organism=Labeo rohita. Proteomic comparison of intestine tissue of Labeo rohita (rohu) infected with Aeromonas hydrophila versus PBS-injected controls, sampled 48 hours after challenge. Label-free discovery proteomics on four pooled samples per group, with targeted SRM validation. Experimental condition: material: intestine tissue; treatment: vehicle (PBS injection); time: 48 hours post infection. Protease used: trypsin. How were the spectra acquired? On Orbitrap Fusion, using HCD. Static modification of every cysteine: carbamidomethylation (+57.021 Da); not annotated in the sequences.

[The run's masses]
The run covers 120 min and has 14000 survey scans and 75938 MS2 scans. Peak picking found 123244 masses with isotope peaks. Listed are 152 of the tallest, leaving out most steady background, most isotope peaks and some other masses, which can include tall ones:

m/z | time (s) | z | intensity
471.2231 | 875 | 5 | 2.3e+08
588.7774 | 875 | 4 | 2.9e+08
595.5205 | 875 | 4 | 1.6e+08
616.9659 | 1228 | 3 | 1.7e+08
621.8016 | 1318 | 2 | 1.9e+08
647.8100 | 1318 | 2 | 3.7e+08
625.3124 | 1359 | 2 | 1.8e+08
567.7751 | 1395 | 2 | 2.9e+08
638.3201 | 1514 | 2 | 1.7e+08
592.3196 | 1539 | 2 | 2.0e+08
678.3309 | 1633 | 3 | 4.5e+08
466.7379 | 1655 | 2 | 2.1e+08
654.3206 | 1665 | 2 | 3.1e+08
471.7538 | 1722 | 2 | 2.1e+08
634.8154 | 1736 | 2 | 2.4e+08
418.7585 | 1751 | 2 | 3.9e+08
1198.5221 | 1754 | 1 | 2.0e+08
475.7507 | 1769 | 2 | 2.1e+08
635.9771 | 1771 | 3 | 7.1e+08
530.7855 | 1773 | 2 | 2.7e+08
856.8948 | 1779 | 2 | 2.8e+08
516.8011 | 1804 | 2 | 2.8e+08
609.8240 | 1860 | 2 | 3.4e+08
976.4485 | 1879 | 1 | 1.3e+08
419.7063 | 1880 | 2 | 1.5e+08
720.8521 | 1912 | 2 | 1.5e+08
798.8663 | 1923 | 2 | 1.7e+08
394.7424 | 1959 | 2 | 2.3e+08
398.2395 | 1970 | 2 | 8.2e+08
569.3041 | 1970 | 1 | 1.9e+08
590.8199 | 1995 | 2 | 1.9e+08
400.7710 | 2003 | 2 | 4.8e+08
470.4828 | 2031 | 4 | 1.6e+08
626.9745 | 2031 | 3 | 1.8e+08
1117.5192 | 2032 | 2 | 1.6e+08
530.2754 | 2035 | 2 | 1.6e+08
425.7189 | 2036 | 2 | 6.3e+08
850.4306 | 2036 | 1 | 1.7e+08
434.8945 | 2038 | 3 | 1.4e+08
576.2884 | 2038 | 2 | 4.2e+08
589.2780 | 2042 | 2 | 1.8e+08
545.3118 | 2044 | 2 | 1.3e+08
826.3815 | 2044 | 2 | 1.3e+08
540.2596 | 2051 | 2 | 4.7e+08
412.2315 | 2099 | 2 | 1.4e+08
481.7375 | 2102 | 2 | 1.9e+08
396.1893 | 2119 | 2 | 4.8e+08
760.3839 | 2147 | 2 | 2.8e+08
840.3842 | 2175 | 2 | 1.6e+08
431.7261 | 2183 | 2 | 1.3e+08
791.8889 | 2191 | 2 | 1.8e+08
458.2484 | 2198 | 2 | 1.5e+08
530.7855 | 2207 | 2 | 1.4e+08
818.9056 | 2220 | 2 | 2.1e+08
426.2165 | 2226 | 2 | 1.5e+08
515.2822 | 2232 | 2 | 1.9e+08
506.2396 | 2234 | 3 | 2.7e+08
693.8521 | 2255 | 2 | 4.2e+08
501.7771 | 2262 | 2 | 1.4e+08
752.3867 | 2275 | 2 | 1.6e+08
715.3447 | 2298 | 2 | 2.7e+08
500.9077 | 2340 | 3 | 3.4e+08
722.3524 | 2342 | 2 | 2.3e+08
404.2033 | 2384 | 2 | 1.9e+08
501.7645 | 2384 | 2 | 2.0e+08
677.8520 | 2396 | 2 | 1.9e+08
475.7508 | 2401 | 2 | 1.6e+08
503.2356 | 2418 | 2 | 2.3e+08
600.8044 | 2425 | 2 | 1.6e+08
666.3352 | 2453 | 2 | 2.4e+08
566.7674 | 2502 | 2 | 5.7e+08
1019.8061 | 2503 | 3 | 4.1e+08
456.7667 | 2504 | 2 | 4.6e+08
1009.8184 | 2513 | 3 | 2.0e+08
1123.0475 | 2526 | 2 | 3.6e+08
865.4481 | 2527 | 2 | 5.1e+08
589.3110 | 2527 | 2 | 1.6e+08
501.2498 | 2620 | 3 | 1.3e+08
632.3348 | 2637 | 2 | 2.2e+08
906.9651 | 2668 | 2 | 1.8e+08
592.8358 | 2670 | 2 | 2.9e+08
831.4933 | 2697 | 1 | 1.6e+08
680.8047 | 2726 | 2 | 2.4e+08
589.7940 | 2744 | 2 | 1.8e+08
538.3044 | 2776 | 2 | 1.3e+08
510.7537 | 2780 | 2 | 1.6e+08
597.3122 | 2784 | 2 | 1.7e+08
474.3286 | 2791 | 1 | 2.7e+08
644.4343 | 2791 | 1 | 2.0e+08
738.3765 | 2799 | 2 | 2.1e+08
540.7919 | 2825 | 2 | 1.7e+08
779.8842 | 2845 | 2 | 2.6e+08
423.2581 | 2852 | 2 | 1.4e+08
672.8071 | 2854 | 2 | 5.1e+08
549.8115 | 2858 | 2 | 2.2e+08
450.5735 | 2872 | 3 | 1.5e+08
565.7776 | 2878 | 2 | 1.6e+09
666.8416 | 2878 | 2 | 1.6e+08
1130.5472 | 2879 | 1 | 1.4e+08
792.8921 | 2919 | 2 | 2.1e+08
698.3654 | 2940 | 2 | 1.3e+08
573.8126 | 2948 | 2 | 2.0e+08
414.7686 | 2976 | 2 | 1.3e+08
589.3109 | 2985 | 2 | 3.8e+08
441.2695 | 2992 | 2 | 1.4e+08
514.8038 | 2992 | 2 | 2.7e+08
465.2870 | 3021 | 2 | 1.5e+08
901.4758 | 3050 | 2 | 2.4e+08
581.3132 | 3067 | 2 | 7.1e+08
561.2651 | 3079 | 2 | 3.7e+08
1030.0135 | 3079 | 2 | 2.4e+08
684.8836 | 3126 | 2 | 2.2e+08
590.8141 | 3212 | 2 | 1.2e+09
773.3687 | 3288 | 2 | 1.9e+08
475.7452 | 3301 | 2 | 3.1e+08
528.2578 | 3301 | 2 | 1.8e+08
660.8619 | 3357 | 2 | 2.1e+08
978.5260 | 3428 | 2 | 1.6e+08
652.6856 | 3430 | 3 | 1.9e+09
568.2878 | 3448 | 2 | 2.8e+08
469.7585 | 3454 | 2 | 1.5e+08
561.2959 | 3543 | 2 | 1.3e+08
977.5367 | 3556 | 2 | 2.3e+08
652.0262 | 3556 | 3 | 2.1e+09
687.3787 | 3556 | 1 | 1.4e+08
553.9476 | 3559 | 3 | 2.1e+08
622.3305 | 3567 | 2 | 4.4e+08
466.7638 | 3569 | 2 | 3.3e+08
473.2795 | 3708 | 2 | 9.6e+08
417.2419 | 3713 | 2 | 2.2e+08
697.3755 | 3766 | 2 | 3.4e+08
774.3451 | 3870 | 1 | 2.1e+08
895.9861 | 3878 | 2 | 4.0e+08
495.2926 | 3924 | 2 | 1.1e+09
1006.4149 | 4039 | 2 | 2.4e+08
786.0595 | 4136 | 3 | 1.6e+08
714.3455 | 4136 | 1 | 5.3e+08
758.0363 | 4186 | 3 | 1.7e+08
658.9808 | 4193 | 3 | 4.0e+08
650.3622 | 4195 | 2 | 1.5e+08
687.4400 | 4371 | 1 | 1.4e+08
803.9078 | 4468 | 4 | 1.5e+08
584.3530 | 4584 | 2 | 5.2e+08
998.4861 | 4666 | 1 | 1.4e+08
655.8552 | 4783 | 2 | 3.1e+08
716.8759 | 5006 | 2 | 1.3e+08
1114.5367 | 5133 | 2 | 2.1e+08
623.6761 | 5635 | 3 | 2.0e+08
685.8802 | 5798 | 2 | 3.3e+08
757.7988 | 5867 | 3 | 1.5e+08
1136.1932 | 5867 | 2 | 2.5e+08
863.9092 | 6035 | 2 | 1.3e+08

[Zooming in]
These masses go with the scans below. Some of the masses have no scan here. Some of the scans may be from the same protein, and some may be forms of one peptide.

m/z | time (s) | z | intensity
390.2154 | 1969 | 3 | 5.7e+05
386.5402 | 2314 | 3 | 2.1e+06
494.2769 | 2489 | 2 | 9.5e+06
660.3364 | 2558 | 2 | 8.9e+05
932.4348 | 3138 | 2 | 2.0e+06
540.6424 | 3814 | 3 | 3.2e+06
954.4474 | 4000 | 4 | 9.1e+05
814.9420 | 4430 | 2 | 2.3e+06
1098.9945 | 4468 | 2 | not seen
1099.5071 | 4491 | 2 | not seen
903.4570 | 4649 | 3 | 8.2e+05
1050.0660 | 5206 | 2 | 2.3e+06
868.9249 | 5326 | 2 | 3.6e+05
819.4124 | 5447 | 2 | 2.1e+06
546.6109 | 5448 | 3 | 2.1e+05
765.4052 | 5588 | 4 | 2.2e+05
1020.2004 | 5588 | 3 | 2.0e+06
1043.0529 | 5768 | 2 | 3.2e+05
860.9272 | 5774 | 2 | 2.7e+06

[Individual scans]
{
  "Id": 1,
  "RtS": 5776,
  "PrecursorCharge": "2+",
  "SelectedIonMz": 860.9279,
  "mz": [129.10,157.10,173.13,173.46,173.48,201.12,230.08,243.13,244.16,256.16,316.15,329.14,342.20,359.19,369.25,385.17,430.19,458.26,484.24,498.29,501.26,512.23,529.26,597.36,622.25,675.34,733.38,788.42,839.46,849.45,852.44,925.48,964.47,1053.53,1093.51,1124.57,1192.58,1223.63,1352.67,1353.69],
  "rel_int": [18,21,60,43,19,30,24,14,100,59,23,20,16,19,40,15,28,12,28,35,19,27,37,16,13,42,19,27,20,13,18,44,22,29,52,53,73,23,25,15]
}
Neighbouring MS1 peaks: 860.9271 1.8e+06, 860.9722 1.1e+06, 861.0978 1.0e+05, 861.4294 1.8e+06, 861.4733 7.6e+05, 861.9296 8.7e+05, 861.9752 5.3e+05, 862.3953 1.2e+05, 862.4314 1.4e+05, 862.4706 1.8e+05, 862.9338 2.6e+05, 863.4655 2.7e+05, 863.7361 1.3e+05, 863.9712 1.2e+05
Assigned peaks: 244.16 = y2, 359.19 = y3, 458.26 = y4, 849.45 = y7, 964.47 = y8, 1093.51 = y9, 1192.58 = y10, 201.12 = b2, 316.15 = b3, 430.19 = b4, 529.26 = b5, 129.10 = y1-H2O, 512.23 = b5-NH3, 173.13 = a2, 501.26 = a5, 230.08 = internal DN, 329.14 = internal DNV
Interpretation: SLDNVVEDFMIVDPK
Match probability: 99%
From: Vigilin (ROHU_033990, A0A498LCI4)

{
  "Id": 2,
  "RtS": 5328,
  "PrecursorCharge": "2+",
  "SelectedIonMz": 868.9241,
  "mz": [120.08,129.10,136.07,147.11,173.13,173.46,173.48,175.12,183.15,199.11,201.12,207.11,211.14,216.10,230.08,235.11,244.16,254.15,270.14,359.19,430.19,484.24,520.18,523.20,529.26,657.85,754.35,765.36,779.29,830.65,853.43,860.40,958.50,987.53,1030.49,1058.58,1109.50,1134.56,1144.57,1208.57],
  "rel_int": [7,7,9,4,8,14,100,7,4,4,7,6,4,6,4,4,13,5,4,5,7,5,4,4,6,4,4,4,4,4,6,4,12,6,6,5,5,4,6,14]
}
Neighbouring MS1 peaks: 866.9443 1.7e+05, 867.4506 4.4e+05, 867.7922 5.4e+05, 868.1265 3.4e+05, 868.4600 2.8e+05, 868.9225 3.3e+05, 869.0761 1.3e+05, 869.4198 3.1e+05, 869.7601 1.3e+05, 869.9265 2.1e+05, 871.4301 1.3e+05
Against scan 1, this peptide measures about 15.99 Da heavier. Recurring here: scan 1's b2, b4, b5, y2 and y3. Shifted by that mass: scan 1's y9 to 1109.50, y10 to 1208.57.
Assigned peaks: 147.11 = y1, 244.16 = y2, 359.19 = y3, 1109.50 = y9, 1208.57 = y10, 201.12 = b2, 430.19 = b4, 529.26 = b5, 129.10 = y1-H2O, 173.13 = a2, 860.40 = precursor-NH3++, 120.08 = imm F
Interpretation: SLDNVVEDFM[+15.9949]IVDPK
Match probability: 99%
From: Vigilin (ROHU_033990, A0A498LCI4)

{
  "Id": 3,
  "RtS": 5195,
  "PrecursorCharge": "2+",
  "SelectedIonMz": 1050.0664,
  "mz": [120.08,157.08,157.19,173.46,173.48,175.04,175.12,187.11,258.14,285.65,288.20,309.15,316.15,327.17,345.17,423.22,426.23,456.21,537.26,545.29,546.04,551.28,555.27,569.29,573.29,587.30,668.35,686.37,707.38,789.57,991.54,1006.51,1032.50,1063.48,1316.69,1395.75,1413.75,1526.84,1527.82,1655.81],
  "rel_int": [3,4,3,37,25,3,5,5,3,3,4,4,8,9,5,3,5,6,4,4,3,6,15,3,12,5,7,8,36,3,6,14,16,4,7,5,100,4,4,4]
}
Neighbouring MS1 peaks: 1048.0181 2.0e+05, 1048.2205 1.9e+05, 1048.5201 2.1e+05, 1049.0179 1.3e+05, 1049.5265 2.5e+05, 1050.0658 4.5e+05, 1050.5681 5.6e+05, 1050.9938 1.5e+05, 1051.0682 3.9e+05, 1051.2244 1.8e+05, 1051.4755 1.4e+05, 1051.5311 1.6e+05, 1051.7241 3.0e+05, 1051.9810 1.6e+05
Assigned peaks: 175.12 = y1, 288.20 = y2, 991.54 = y9, 1316.69 = y12, 1413.75 = y13, 707.38 = y13++, 1526.84 = y14, 258.14 = b3, 345.17 = b4, 573.29 = b6, 686.37 = b7, 1395.75 = y13-H2O, 327.17 = b4-H2O, 426.23 = b5-H2O, 555.27 = b6-H2O, 668.35 = b7-H2O, 545.29 = a6, 187.11 = internal VS, 316.15 = internal SVE, 423.22 = internal PPLD
Interpretation: TGVSVEIPPLDSSSETVILR
Match probability: 90%
From: Vigilin (ROHU_033990, A0A498LCI4)

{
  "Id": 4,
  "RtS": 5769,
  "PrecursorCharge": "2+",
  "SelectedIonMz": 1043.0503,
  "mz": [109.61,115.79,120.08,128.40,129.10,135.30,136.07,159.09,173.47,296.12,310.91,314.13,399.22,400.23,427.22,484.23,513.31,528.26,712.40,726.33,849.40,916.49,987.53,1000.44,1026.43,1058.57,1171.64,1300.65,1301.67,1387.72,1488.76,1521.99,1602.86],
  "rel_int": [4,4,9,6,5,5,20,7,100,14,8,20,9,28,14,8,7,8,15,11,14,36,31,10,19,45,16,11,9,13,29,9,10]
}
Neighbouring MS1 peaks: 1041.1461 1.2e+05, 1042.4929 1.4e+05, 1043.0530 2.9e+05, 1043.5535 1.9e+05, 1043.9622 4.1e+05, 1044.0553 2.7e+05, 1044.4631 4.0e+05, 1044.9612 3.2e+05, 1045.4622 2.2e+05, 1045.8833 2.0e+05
Assigned peaks: 400.23 = y3, 513.31 = y4, 712.40 = y6, 916.49 = y8, 987.53 = y9, 1058.57 = y10, 1171.64 = y11, 1387.72 = y13, 1488.76 = y14, 484.23 = b5, 296.12 = internal PSE-H2O, 314.13 = internal PSE, 427.22 = internal LPSE, 528.26 = internal PSEIT, 120.08 = imm F
Interpretation: GLPSEITSEIAAGFAQLPQR
Match probability: 99%
From: UDP-glucuronosyltransferase 2A2 (H4Q32_019937, A0ABQ8LDK3)

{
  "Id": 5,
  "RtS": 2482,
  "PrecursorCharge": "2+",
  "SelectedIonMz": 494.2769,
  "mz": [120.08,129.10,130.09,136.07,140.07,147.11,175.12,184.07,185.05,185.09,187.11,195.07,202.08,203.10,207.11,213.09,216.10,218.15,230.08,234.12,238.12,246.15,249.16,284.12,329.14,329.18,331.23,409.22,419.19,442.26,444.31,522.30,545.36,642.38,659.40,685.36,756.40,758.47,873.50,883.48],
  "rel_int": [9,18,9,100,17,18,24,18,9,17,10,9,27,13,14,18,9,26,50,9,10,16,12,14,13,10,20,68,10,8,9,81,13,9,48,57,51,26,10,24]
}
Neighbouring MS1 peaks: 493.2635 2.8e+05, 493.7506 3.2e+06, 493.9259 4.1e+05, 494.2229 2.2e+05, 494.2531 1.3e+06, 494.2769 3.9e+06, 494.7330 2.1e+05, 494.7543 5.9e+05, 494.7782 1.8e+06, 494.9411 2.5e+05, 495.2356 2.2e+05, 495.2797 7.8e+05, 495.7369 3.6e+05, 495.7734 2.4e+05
Assigned peaks: 147.11 = y1, 218.15 = y2, 331.23 = y3, 444.31 = y4, 545.36 = y5, 659.40 = y6, 758.47 = y7, 873.50 = y8, 230.08 = b2, 329.14 = b3, 129.10 = y1-H2O, 130.09 = y1-NH3, 642.38 = y6-NH3, 202.08 = a2, 329.18 = internal NTL
Interpretation: NDVNTLIAK
Match probability: 99%
From: NAD(P)(+)--arginine ADP-ribosyltransferase (ROHU_004052, A0A498NR24)
Apparently also in the isolation window: ETAYLYAR (2+, m/z 493.75): 175.12 = y1, 246.15 = y2, 409.22 = y3, 522.30 = y4, 685.36 = y5, 756.40 = y6

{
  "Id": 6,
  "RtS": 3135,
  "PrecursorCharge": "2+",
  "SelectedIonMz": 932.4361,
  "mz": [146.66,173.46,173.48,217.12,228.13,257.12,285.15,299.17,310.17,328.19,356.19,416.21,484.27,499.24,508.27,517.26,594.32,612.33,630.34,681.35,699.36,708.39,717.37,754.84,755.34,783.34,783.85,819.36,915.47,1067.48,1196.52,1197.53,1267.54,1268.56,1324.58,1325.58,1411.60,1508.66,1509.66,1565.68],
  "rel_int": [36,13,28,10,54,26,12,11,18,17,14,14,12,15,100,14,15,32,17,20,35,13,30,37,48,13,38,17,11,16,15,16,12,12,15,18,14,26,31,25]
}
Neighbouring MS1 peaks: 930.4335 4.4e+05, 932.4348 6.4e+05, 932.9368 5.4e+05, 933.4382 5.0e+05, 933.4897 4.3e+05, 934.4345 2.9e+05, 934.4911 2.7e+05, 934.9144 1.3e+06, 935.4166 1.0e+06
Assigned peaks: 310.17 = y2, 508.27 = y4, 708.39 = y6, 1067.48 = y9, 1196.52 = y10, 1267.54 = y11, 1324.58 = y12, 1411.60 = y13, 1508.66 = y14, 754.84 = y14++, 1565.68 = y15, 783.34 = y15++, 228.13 = b3, 299.17 = b4, 356.19 = b5, 328.19 = a5, 755.34 = y14++ iso1, 1197.53 = y10 iso1, 1325.58 = y12 iso1, 1509.66 = y14 iso1
Interpretation: GAVAGPSGAEDEDSLPTYK
Match probability: 99%
From: Vigilin (ROHU_033990, A0A498LCI4)

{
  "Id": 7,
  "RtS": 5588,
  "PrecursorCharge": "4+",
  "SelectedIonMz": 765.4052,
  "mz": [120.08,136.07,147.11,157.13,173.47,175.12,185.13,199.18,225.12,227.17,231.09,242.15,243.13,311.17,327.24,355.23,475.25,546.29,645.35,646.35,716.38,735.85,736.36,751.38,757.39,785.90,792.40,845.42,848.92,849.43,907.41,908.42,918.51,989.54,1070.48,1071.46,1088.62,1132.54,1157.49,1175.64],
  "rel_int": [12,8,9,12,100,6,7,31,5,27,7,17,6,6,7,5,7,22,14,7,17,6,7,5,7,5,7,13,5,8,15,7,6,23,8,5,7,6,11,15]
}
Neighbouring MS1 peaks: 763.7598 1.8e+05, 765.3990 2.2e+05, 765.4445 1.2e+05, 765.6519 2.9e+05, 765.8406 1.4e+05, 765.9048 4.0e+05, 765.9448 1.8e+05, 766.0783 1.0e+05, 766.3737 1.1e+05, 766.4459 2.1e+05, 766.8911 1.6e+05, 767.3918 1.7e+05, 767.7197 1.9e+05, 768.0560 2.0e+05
Assigned peaks: 147.11 = y1, 475.25 = y4, 546.29 = y5, 645.35 = y6, 716.38 = y7, 845.42 = y8, 1132.54 = y11, 227.17 = b2, 849.43 = b15-NH3++, 199.18 = a2, 242.15 = internal AVA, 120.08 = imm F
Interpretation: IIFPTAEDKDQELITVIGTEEAVAEAQK
Match probability: 90%
From: Vigilin (ROHU_033990, A0A498LCI4)

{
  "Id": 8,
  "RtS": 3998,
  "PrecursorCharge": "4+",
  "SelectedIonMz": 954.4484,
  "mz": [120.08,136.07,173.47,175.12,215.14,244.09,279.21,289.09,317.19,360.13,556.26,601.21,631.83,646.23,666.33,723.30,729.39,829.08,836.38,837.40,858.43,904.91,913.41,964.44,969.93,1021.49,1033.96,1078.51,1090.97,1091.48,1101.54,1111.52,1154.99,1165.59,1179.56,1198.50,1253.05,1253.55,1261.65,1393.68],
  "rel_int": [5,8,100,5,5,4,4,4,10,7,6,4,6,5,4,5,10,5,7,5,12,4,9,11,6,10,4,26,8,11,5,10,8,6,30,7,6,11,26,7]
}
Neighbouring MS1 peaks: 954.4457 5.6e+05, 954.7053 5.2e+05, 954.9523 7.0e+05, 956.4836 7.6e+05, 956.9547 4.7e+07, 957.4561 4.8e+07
Assigned peaks: 175.12 = y1, 317.19 = y3, 729.39 = y7, 858.43 = y8, 1021.49 = y9, 1078.51 = y10, 1179.56 = y11, 1393.68 = y13, 244.09 = b2, 723.30 = b6, 836.38 = b7, 964.44 = b8, 1111.52 = b9, 556.26 = b9++, 1090.97 = b18++, 1154.99 = b19++, 1253.05 = b21-H2O++, 1253.55 = b21-NH3++, 215.14 = internal IT, 120.08 = imm F, 136.07 = imm Y, 1091.48 = b18++ iso1
Interpretation: NEHEVNIQFPEKNDENQDQITITGYEQNAVAAR
Match probability: 90%
From: Vigilin (ROHU_033990, A0A498LCI4)

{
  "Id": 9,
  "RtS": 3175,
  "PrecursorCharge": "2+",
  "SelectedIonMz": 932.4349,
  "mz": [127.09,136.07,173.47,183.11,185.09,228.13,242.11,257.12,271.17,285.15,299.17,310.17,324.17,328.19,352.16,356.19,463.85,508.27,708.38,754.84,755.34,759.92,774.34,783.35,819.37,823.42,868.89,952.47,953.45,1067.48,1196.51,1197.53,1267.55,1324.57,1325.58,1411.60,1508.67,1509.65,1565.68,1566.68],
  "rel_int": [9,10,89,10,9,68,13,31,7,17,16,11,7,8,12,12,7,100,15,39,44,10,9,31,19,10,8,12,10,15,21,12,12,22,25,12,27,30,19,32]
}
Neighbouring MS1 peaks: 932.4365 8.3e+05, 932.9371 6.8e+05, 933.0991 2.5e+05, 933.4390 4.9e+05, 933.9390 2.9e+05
Same precursor as scan 6. The peaks in common include scan 6's y10, y11, y12, y13, y14, y14++, y15 and y15++.
Assigned peaks: 310.17 = y2, 508.27 = y4, 708.38 = y6, 823.42 = y7, 952.47 = y8, 1067.48 = y9, 1196.51 = y10, 1267.55 = y11, 1324.57 = y12, 1411.60 = y13, 1508.67 = y14, 754.84 = y14++, 1565.68 = y15, 783.35 = y15++, 228.13 = b3, 299.17 = b4, 356.19 = b5, 774.34 = y15-H2O++, 271.17 = a4, 328.19 = a5, 185.09 = internal PS, 242.11 = internal GPS, 136.07 = imm Y, 755.34 = y14++ iso1, 1325.58 = y12 iso1, 1566.68 = y15 iso1
Interpretation: GAVAGPSGAEDEDSLPTYK
Match probability: 99%
From: Vigilin (ROHU_033990, A0A498LCI4)

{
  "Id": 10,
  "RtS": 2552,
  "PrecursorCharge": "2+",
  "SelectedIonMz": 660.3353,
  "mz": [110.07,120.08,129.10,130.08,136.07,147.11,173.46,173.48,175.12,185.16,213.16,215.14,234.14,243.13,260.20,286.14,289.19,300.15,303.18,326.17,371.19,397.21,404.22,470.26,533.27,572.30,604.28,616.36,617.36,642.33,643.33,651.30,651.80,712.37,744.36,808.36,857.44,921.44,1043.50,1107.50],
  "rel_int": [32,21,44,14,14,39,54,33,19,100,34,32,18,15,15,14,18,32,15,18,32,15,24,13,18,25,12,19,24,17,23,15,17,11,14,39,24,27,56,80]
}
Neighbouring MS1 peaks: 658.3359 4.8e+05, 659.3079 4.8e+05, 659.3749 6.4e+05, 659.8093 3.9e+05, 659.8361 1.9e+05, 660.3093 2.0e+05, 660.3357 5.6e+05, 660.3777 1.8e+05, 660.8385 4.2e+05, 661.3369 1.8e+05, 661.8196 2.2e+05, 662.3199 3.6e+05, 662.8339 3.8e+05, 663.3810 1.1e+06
Assigned peaks: 175.12 = y1, 303.18 = y3, 404.22 = y4, 533.27 = y5, 808.36 = y7, 921.44 = y8, 1107.50 = y10, 213.16 = b2, 744.36 = y7-CH4SO, 857.44 = y8-CH4SO, 1043.50 = y10-CH4SO, 185.16 = a2, 286.14 = internal VGE, 300.15 = internal GEL
Interpretation: LVGELM[+15.9949]QETGAR
Match probability: 99%
From: Vigilin (ROHU_033990, A0A498LCI4)

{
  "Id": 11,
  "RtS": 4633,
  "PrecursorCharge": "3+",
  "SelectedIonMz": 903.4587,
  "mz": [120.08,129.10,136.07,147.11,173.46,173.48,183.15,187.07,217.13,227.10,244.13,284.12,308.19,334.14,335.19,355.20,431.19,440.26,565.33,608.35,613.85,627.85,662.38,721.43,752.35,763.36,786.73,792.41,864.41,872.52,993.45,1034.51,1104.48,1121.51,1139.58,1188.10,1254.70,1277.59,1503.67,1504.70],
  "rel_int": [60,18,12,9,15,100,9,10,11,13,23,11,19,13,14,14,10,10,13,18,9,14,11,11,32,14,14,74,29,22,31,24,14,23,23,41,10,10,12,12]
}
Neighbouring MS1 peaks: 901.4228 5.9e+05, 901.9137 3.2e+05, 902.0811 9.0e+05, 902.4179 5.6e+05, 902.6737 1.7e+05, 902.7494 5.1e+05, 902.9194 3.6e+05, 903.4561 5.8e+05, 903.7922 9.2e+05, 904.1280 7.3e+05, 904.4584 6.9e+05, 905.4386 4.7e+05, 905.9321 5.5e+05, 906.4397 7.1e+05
Assigned peaks: 147.11 = y1, 335.19 = y3, 763.36 = y7, 864.41 = y8, 993.45 = y9, 1121.51 = y10, 1277.59 = y12, 752.35 = y14++, 1034.51 = y19++, 1139.58 = y21++, 1188.10 = y22++, 792.41 = y22+++, 187.07 = b2, 334.14 = b3, 431.19 = b4, 129.10 = y1-H2O, 1104.48 = y10-NH3, 227.10 = internal PE, 284.12 = internal PEG, 308.19 = internal PPL, 355.20 = internal PEK, 565.33 = internal PLPEK, 662.38 = internal PPLPEK, 120.08 = imm F
Interpretation: DAFPPLPEKPLPEGVQETGNAWTSK
Match probability: 99%
From: Vigilin (ROHU_033990, A0A498LCI4)

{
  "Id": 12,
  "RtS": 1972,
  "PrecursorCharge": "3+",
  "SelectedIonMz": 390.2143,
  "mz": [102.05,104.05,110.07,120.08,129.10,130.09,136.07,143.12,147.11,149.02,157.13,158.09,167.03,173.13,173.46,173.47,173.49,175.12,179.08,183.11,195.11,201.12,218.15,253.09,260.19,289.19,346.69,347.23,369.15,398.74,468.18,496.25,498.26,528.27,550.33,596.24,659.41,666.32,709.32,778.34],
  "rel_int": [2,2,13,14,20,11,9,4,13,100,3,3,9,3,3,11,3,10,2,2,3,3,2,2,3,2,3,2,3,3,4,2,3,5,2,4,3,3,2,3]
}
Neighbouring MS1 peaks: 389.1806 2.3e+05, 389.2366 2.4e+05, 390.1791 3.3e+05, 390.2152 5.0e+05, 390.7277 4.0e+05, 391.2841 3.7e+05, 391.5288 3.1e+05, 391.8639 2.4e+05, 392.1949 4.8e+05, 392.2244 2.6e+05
Assigned peaks: 147.11 = y1, 260.19 = y2, 347.23 = y3, 659.41 = y6, 398.74 = y7++, 528.27 = y10++, 201.12 = b2, 709.32 = b7, 129.10 = y1-H2O, 130.09 = y1-NH3, 183.11 = b2-H2O, 173.13 = a2, 110.07 = imm H
Interpretation: ISGDHAQLSLK
Match probability: 99%
From: Cadherin-2 (ROHU_028174, A0A498M627)

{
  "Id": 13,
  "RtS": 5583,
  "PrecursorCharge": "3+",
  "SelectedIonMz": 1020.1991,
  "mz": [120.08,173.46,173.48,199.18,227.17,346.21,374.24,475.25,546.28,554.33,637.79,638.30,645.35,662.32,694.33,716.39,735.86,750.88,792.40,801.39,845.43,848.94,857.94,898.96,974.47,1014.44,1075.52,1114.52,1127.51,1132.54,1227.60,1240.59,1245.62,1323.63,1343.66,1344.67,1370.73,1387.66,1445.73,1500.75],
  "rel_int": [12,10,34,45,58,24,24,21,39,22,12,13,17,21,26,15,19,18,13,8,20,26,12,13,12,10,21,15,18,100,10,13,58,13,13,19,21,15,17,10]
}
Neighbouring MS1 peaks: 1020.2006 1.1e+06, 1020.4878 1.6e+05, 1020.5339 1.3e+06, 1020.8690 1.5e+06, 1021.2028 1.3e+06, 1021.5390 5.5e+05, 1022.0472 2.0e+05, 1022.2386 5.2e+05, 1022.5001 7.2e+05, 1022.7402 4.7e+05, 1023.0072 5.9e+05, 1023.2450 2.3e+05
Same neutral mass as scan 7, in a different charge state and at about the same time. Recurring here: scan 7's b2, y4, y5, y6, y7, y8 and y11.
Assigned peaks: 346.21 = y3, 475.25 = y4, 546.28 = y5, 645.35 = y6, 716.39 = y7, 845.43 = y8, 974.47 = y9, 1075.52 = y10, 1132.54 = y11, 1245.62 = y12, 1445.73 = y14, 227.17 = b2, 374.24 = b3, 1387.66 = b12, 694.33 = b12++, 1500.75 = b13, 750.88 = b13++, 857.94 = b15++, 1114.52 = y11-H2O, 1227.60 = y12-H2O, 554.33 = b5-H2O, 848.94 = b15-H2O++, 898.96 = b16-NH3++, 199.18 = a2, 120.08 = imm F
Interpretation: IIFPTAEDKDQELITVIGTEEAVAEAQK
Match probability: 99%
From: Vigilin (ROHU_033990, A0A498LCI4)

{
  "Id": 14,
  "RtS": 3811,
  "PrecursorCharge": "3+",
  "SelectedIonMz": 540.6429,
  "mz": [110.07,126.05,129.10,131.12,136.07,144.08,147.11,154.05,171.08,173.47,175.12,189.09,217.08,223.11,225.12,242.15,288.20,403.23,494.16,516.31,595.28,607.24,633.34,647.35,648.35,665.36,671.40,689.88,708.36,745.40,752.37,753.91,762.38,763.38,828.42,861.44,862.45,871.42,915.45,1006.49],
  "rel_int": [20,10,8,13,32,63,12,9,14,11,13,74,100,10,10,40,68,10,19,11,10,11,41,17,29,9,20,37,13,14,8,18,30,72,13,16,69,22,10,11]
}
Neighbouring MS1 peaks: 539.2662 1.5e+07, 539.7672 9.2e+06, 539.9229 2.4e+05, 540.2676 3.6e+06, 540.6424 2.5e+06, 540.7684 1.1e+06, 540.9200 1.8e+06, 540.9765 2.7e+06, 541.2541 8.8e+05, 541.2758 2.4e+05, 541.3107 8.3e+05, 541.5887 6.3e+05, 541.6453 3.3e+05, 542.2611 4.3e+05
Assigned peaks: 147.11 = y1, 671.40 = y6, 633.34 = y11++, 689.88 = y12++, 753.91 = y13++, 242.15 = b2, 129.10 = y1-H2O, 745.40 = y13-NH3++, 225.12 = b2-NH3
Interpretation: IQIPRPEDPSNLIK
Match probability: 90%
From: Vigilin (ROHU_033990, A0A498LCI4)
Apparently also in the isolation window: SEVDMLDIR (2+, m/z 539.27): 175.12 = y1, 217.08 = b2, 288.20 = y2, 403.23 = y3, 516.31 = y4, 647.35 = y5, 762.38 = y6, 861.44 = y7

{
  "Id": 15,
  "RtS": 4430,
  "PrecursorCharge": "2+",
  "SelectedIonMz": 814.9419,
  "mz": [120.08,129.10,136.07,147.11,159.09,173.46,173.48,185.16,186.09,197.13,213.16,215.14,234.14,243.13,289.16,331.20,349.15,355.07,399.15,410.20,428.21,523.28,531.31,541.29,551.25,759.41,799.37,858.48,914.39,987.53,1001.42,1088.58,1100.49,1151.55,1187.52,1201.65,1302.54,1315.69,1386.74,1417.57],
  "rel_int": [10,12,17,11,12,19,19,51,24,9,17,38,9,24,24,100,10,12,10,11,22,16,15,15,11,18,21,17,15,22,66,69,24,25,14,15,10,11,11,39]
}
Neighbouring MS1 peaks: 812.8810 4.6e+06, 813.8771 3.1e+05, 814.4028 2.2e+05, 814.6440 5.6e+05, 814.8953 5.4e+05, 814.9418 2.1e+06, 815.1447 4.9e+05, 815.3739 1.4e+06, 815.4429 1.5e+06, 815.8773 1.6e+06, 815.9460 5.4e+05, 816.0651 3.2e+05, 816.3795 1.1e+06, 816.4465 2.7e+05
Assigned peaks: 147.11 = y1, 234.14 = y2, 331.20 = y3, 531.31 = y5, 759.41 = y7, 858.48 = y8, 987.53 = y9, 1088.58 = y10, 1315.69 = y12, 1386.74 = y13, 243.13 = b2, 428.21 = b4, 541.29 = b5, 129.10 = y1-H2O, 410.20 = b4-H2O, 523.28 = b5-H2O, 215.14 = a2, 186.09 = internal AN
Interpretation: ELANITEVEVSIPSK
Match probability: 99%
From: Vigilin (ROHU_033990, A0A498LCI4)
Apparently also in the isolation window: LVDDSVSDTFFDNR (2+, m/z 815.38): 213.16 = b2, 289.16 = y2, 551.25 = y4, 799.37 = y6, 914.39 = y7, 1001.42 = y8, 1100.49 = y9, 1187.52 = y10, 1417.57 = y12

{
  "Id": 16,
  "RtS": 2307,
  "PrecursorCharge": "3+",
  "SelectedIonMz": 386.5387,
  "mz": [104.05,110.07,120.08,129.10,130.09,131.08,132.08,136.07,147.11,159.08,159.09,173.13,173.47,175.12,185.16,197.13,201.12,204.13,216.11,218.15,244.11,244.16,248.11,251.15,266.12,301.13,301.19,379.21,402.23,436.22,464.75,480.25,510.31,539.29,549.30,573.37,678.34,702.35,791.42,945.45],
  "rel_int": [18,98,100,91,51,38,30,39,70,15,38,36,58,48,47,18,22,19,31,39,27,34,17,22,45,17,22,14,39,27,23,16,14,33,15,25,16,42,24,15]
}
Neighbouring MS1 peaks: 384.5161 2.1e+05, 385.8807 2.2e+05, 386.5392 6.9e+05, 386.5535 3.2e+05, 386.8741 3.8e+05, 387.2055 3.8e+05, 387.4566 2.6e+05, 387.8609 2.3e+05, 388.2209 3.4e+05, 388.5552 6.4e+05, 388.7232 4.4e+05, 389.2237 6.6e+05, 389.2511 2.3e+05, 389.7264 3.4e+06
Assigned peaks: 147.11 = y1, 218.15 = y2, 436.22 = y4, 549.30 = y5, 678.34 = y6, 791.42 = y7, 464.75 = y8++, 159.08 = b2, 480.25 = b5, 129.10 = y1-H2O, 130.09 = y1-NH3, 201.12 = y2-NH3, 131.08 = a2, 266.12 = internal GAH, 379.21 = internal GAHL, 104.05 = imm M, 110.07 = imm H
Interpretation: TGAHLELSMAK
Match probability: 99%
From: Vigilin (ROHU_033990, A0A498LCI4)

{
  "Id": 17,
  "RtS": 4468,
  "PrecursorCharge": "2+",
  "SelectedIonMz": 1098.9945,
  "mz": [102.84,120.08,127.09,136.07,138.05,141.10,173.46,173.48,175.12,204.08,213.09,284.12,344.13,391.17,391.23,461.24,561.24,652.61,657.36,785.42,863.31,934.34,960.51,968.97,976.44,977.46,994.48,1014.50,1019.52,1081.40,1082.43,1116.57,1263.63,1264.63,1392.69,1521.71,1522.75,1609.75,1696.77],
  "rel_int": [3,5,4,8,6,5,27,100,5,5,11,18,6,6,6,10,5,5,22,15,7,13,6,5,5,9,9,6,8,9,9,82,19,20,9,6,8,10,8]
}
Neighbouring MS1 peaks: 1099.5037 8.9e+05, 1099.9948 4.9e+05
Assigned peaks: 175.12 = y1, 461.24 = y4, 657.36 = y6, 785.42 = y8, 1019.52 = y10, 1116.57 = y11, 1263.63 = y12, 1392.69 = y13, 1521.71 = y14, 284.12 = b3, 934.34 = b9, 1081.40 = b10, 141.10 = a2, 213.09 = internal PD, 120.08 = imm F, 1264.63 = y12 iso1
Interpretation: APDMSSSEEFPSFGAPVTNAR
Match probability: 99%
From: Vigilin (ROHU_033990, A0A498LCI4)

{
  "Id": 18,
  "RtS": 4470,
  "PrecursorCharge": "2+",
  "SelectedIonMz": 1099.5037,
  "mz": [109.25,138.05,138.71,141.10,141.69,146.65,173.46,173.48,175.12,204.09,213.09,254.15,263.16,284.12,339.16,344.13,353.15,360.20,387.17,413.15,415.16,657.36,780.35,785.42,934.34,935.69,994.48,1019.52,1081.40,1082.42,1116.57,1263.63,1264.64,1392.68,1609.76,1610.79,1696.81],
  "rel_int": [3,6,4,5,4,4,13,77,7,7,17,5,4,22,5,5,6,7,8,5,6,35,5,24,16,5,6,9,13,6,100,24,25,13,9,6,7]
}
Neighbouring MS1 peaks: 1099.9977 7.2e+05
Assigned peaks: 175.12 = y1, 360.20 = y3, 657.36 = y6, 785.42 = y8, 1019.52 = y10, 1116.57 = y11, 1263.63 = y12, 1392.68 = y13, 284.12 = b3, 415.16 = b4, 934.34 = b9, 1081.40 = b10, 141.10 = a2, 387.17 = a4, 213.09 = internal PD, 344.13 = internal PDM, 1264.64 = y12 iso1
Interpretation: APDMSSSEEFPSFGAPVTNAR at M+1
Match probability: 99%
From: Vigilin (ROHU_033990, A0A498LCI4)

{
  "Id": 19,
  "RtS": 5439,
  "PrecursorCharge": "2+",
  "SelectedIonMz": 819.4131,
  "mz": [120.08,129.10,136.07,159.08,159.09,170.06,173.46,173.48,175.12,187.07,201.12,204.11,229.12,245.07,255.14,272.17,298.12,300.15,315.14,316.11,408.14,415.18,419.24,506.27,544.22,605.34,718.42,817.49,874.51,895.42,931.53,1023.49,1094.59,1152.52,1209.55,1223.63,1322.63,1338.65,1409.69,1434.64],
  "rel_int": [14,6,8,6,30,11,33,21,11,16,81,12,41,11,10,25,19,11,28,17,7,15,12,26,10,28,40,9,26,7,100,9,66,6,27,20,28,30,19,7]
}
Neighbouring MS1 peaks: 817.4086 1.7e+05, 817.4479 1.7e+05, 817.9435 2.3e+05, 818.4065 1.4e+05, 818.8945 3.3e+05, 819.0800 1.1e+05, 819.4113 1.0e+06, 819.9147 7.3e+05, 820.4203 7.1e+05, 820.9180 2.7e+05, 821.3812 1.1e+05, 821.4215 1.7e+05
Assigned peaks: 175.12 = y1, 272.17 = y2, 419.24 = y3, 506.27 = y4, 605.34 = y5, 718.42 = y6, 817.49 = y7, 874.51 = y8, 931.53 = y9, 1094.59 = y10, 1223.63 = y11, 1338.65 = y12, 1409.69 = y13, 229.12 = b2, 300.15 = b3, 415.18 = b4, 544.22 = b5, 255.14 = y2-NH3, 201.12 = a2, 159.08 = internal AD-CO, 187.07 = internal AD, 245.07 = internal DE, 316.11 = internal ADE, 408.14 = internal DEY, 120.08 = imm F, 136.07 = imm Y
Interpretation: DIADEYGGVIVSFPR
Match probability: 99%
From: Vigilin (ROHU_033990, A0A498LCI4)

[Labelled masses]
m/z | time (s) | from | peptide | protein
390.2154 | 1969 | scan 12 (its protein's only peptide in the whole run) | ISGDHAQLSLK | Cadherin-2 (A0A498M627) (rests on one peptide)
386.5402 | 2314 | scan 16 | TGAHLELSMAK | Vigilin (A0A498LCI4)
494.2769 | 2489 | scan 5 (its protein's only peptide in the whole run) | NDVNTLIAK | NAD(P)(+)--arginine ADP-ribosyltransferase (A0A498NR24) (rests on one peptide)
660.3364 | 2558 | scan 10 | LVGELM[+15.9949]QETGAR | Vigilin (A0A498LCI4)
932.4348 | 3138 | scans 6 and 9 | GAVAGPSGAEDEDSLPTYK | Vigilin (A0A498LCI4)
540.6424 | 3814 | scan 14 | IQIPRPEDPSNLIK | Vigilin (A0A498LCI4)
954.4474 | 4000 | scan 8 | NEHEVNIQFPEKNDENQDQITITGYEQNAVAAR | Vigilin (A0A498LCI4)
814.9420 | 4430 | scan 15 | ELANITEVEVSIPSK | Vigilin (A0A498LCI4)
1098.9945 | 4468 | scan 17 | APDMSSSEEFPSFGAPVTNAR | Vigilin (A0A498LCI4)
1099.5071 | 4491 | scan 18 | APDMSSSEEFPSFGAPVTNAR at M+1 | Vigilin (A0A498LCI4)
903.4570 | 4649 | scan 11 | DAFPPLPEKPLPEGVQETGNAWTSK | Vigilin (A0A498LCI4)
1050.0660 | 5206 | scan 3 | TGVSVEIPPLDSSSETVILR | Vigilin (A0A498LCI4)
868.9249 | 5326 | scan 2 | SLDNVVEDFM[+15.9949]IVDPK | Vigilin (A0A498LCI4)
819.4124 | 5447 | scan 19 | DIADEYGGVIVSFPR | Vigilin (A0A498LCI4)
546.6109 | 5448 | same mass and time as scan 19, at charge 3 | DIADEYGGVIVSFPR | Vigilin (A0A498LCI4)
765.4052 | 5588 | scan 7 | IIFPTAEDKDQELITVIGTEEAVAEAQK | Vigilin (A0A498LCI4)
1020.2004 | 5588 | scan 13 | IIFPTAEDKDQELITVIGTEEAVAEAQK | Vigilin (A0A498LCI4)
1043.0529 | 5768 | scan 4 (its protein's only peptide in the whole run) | GLPSEITSEIAAGFAQLPQR | UDP-glucuronosyltransferase 2A2 (A0ABQ8LDK3) (rests on one peptide)
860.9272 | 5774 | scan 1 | SLDNVVEDFMIVDPK | Vigilin (A0A498LCI4)

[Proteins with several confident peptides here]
- Scans 1, 2, 3, 6, 7, 8, 9, 10, 11, 13, 14, 15, 16, 17, 18 and 19: 12 peptides of Vigilin (ROHU_033990, A0A498LCI4). These scans cover residues 61-104, 148-158, 221-234, 281-292, 362-381, 575-589, 687-714, 722-736, 751-765, 1004-1036 and 1167-1187 of its 1196 residues.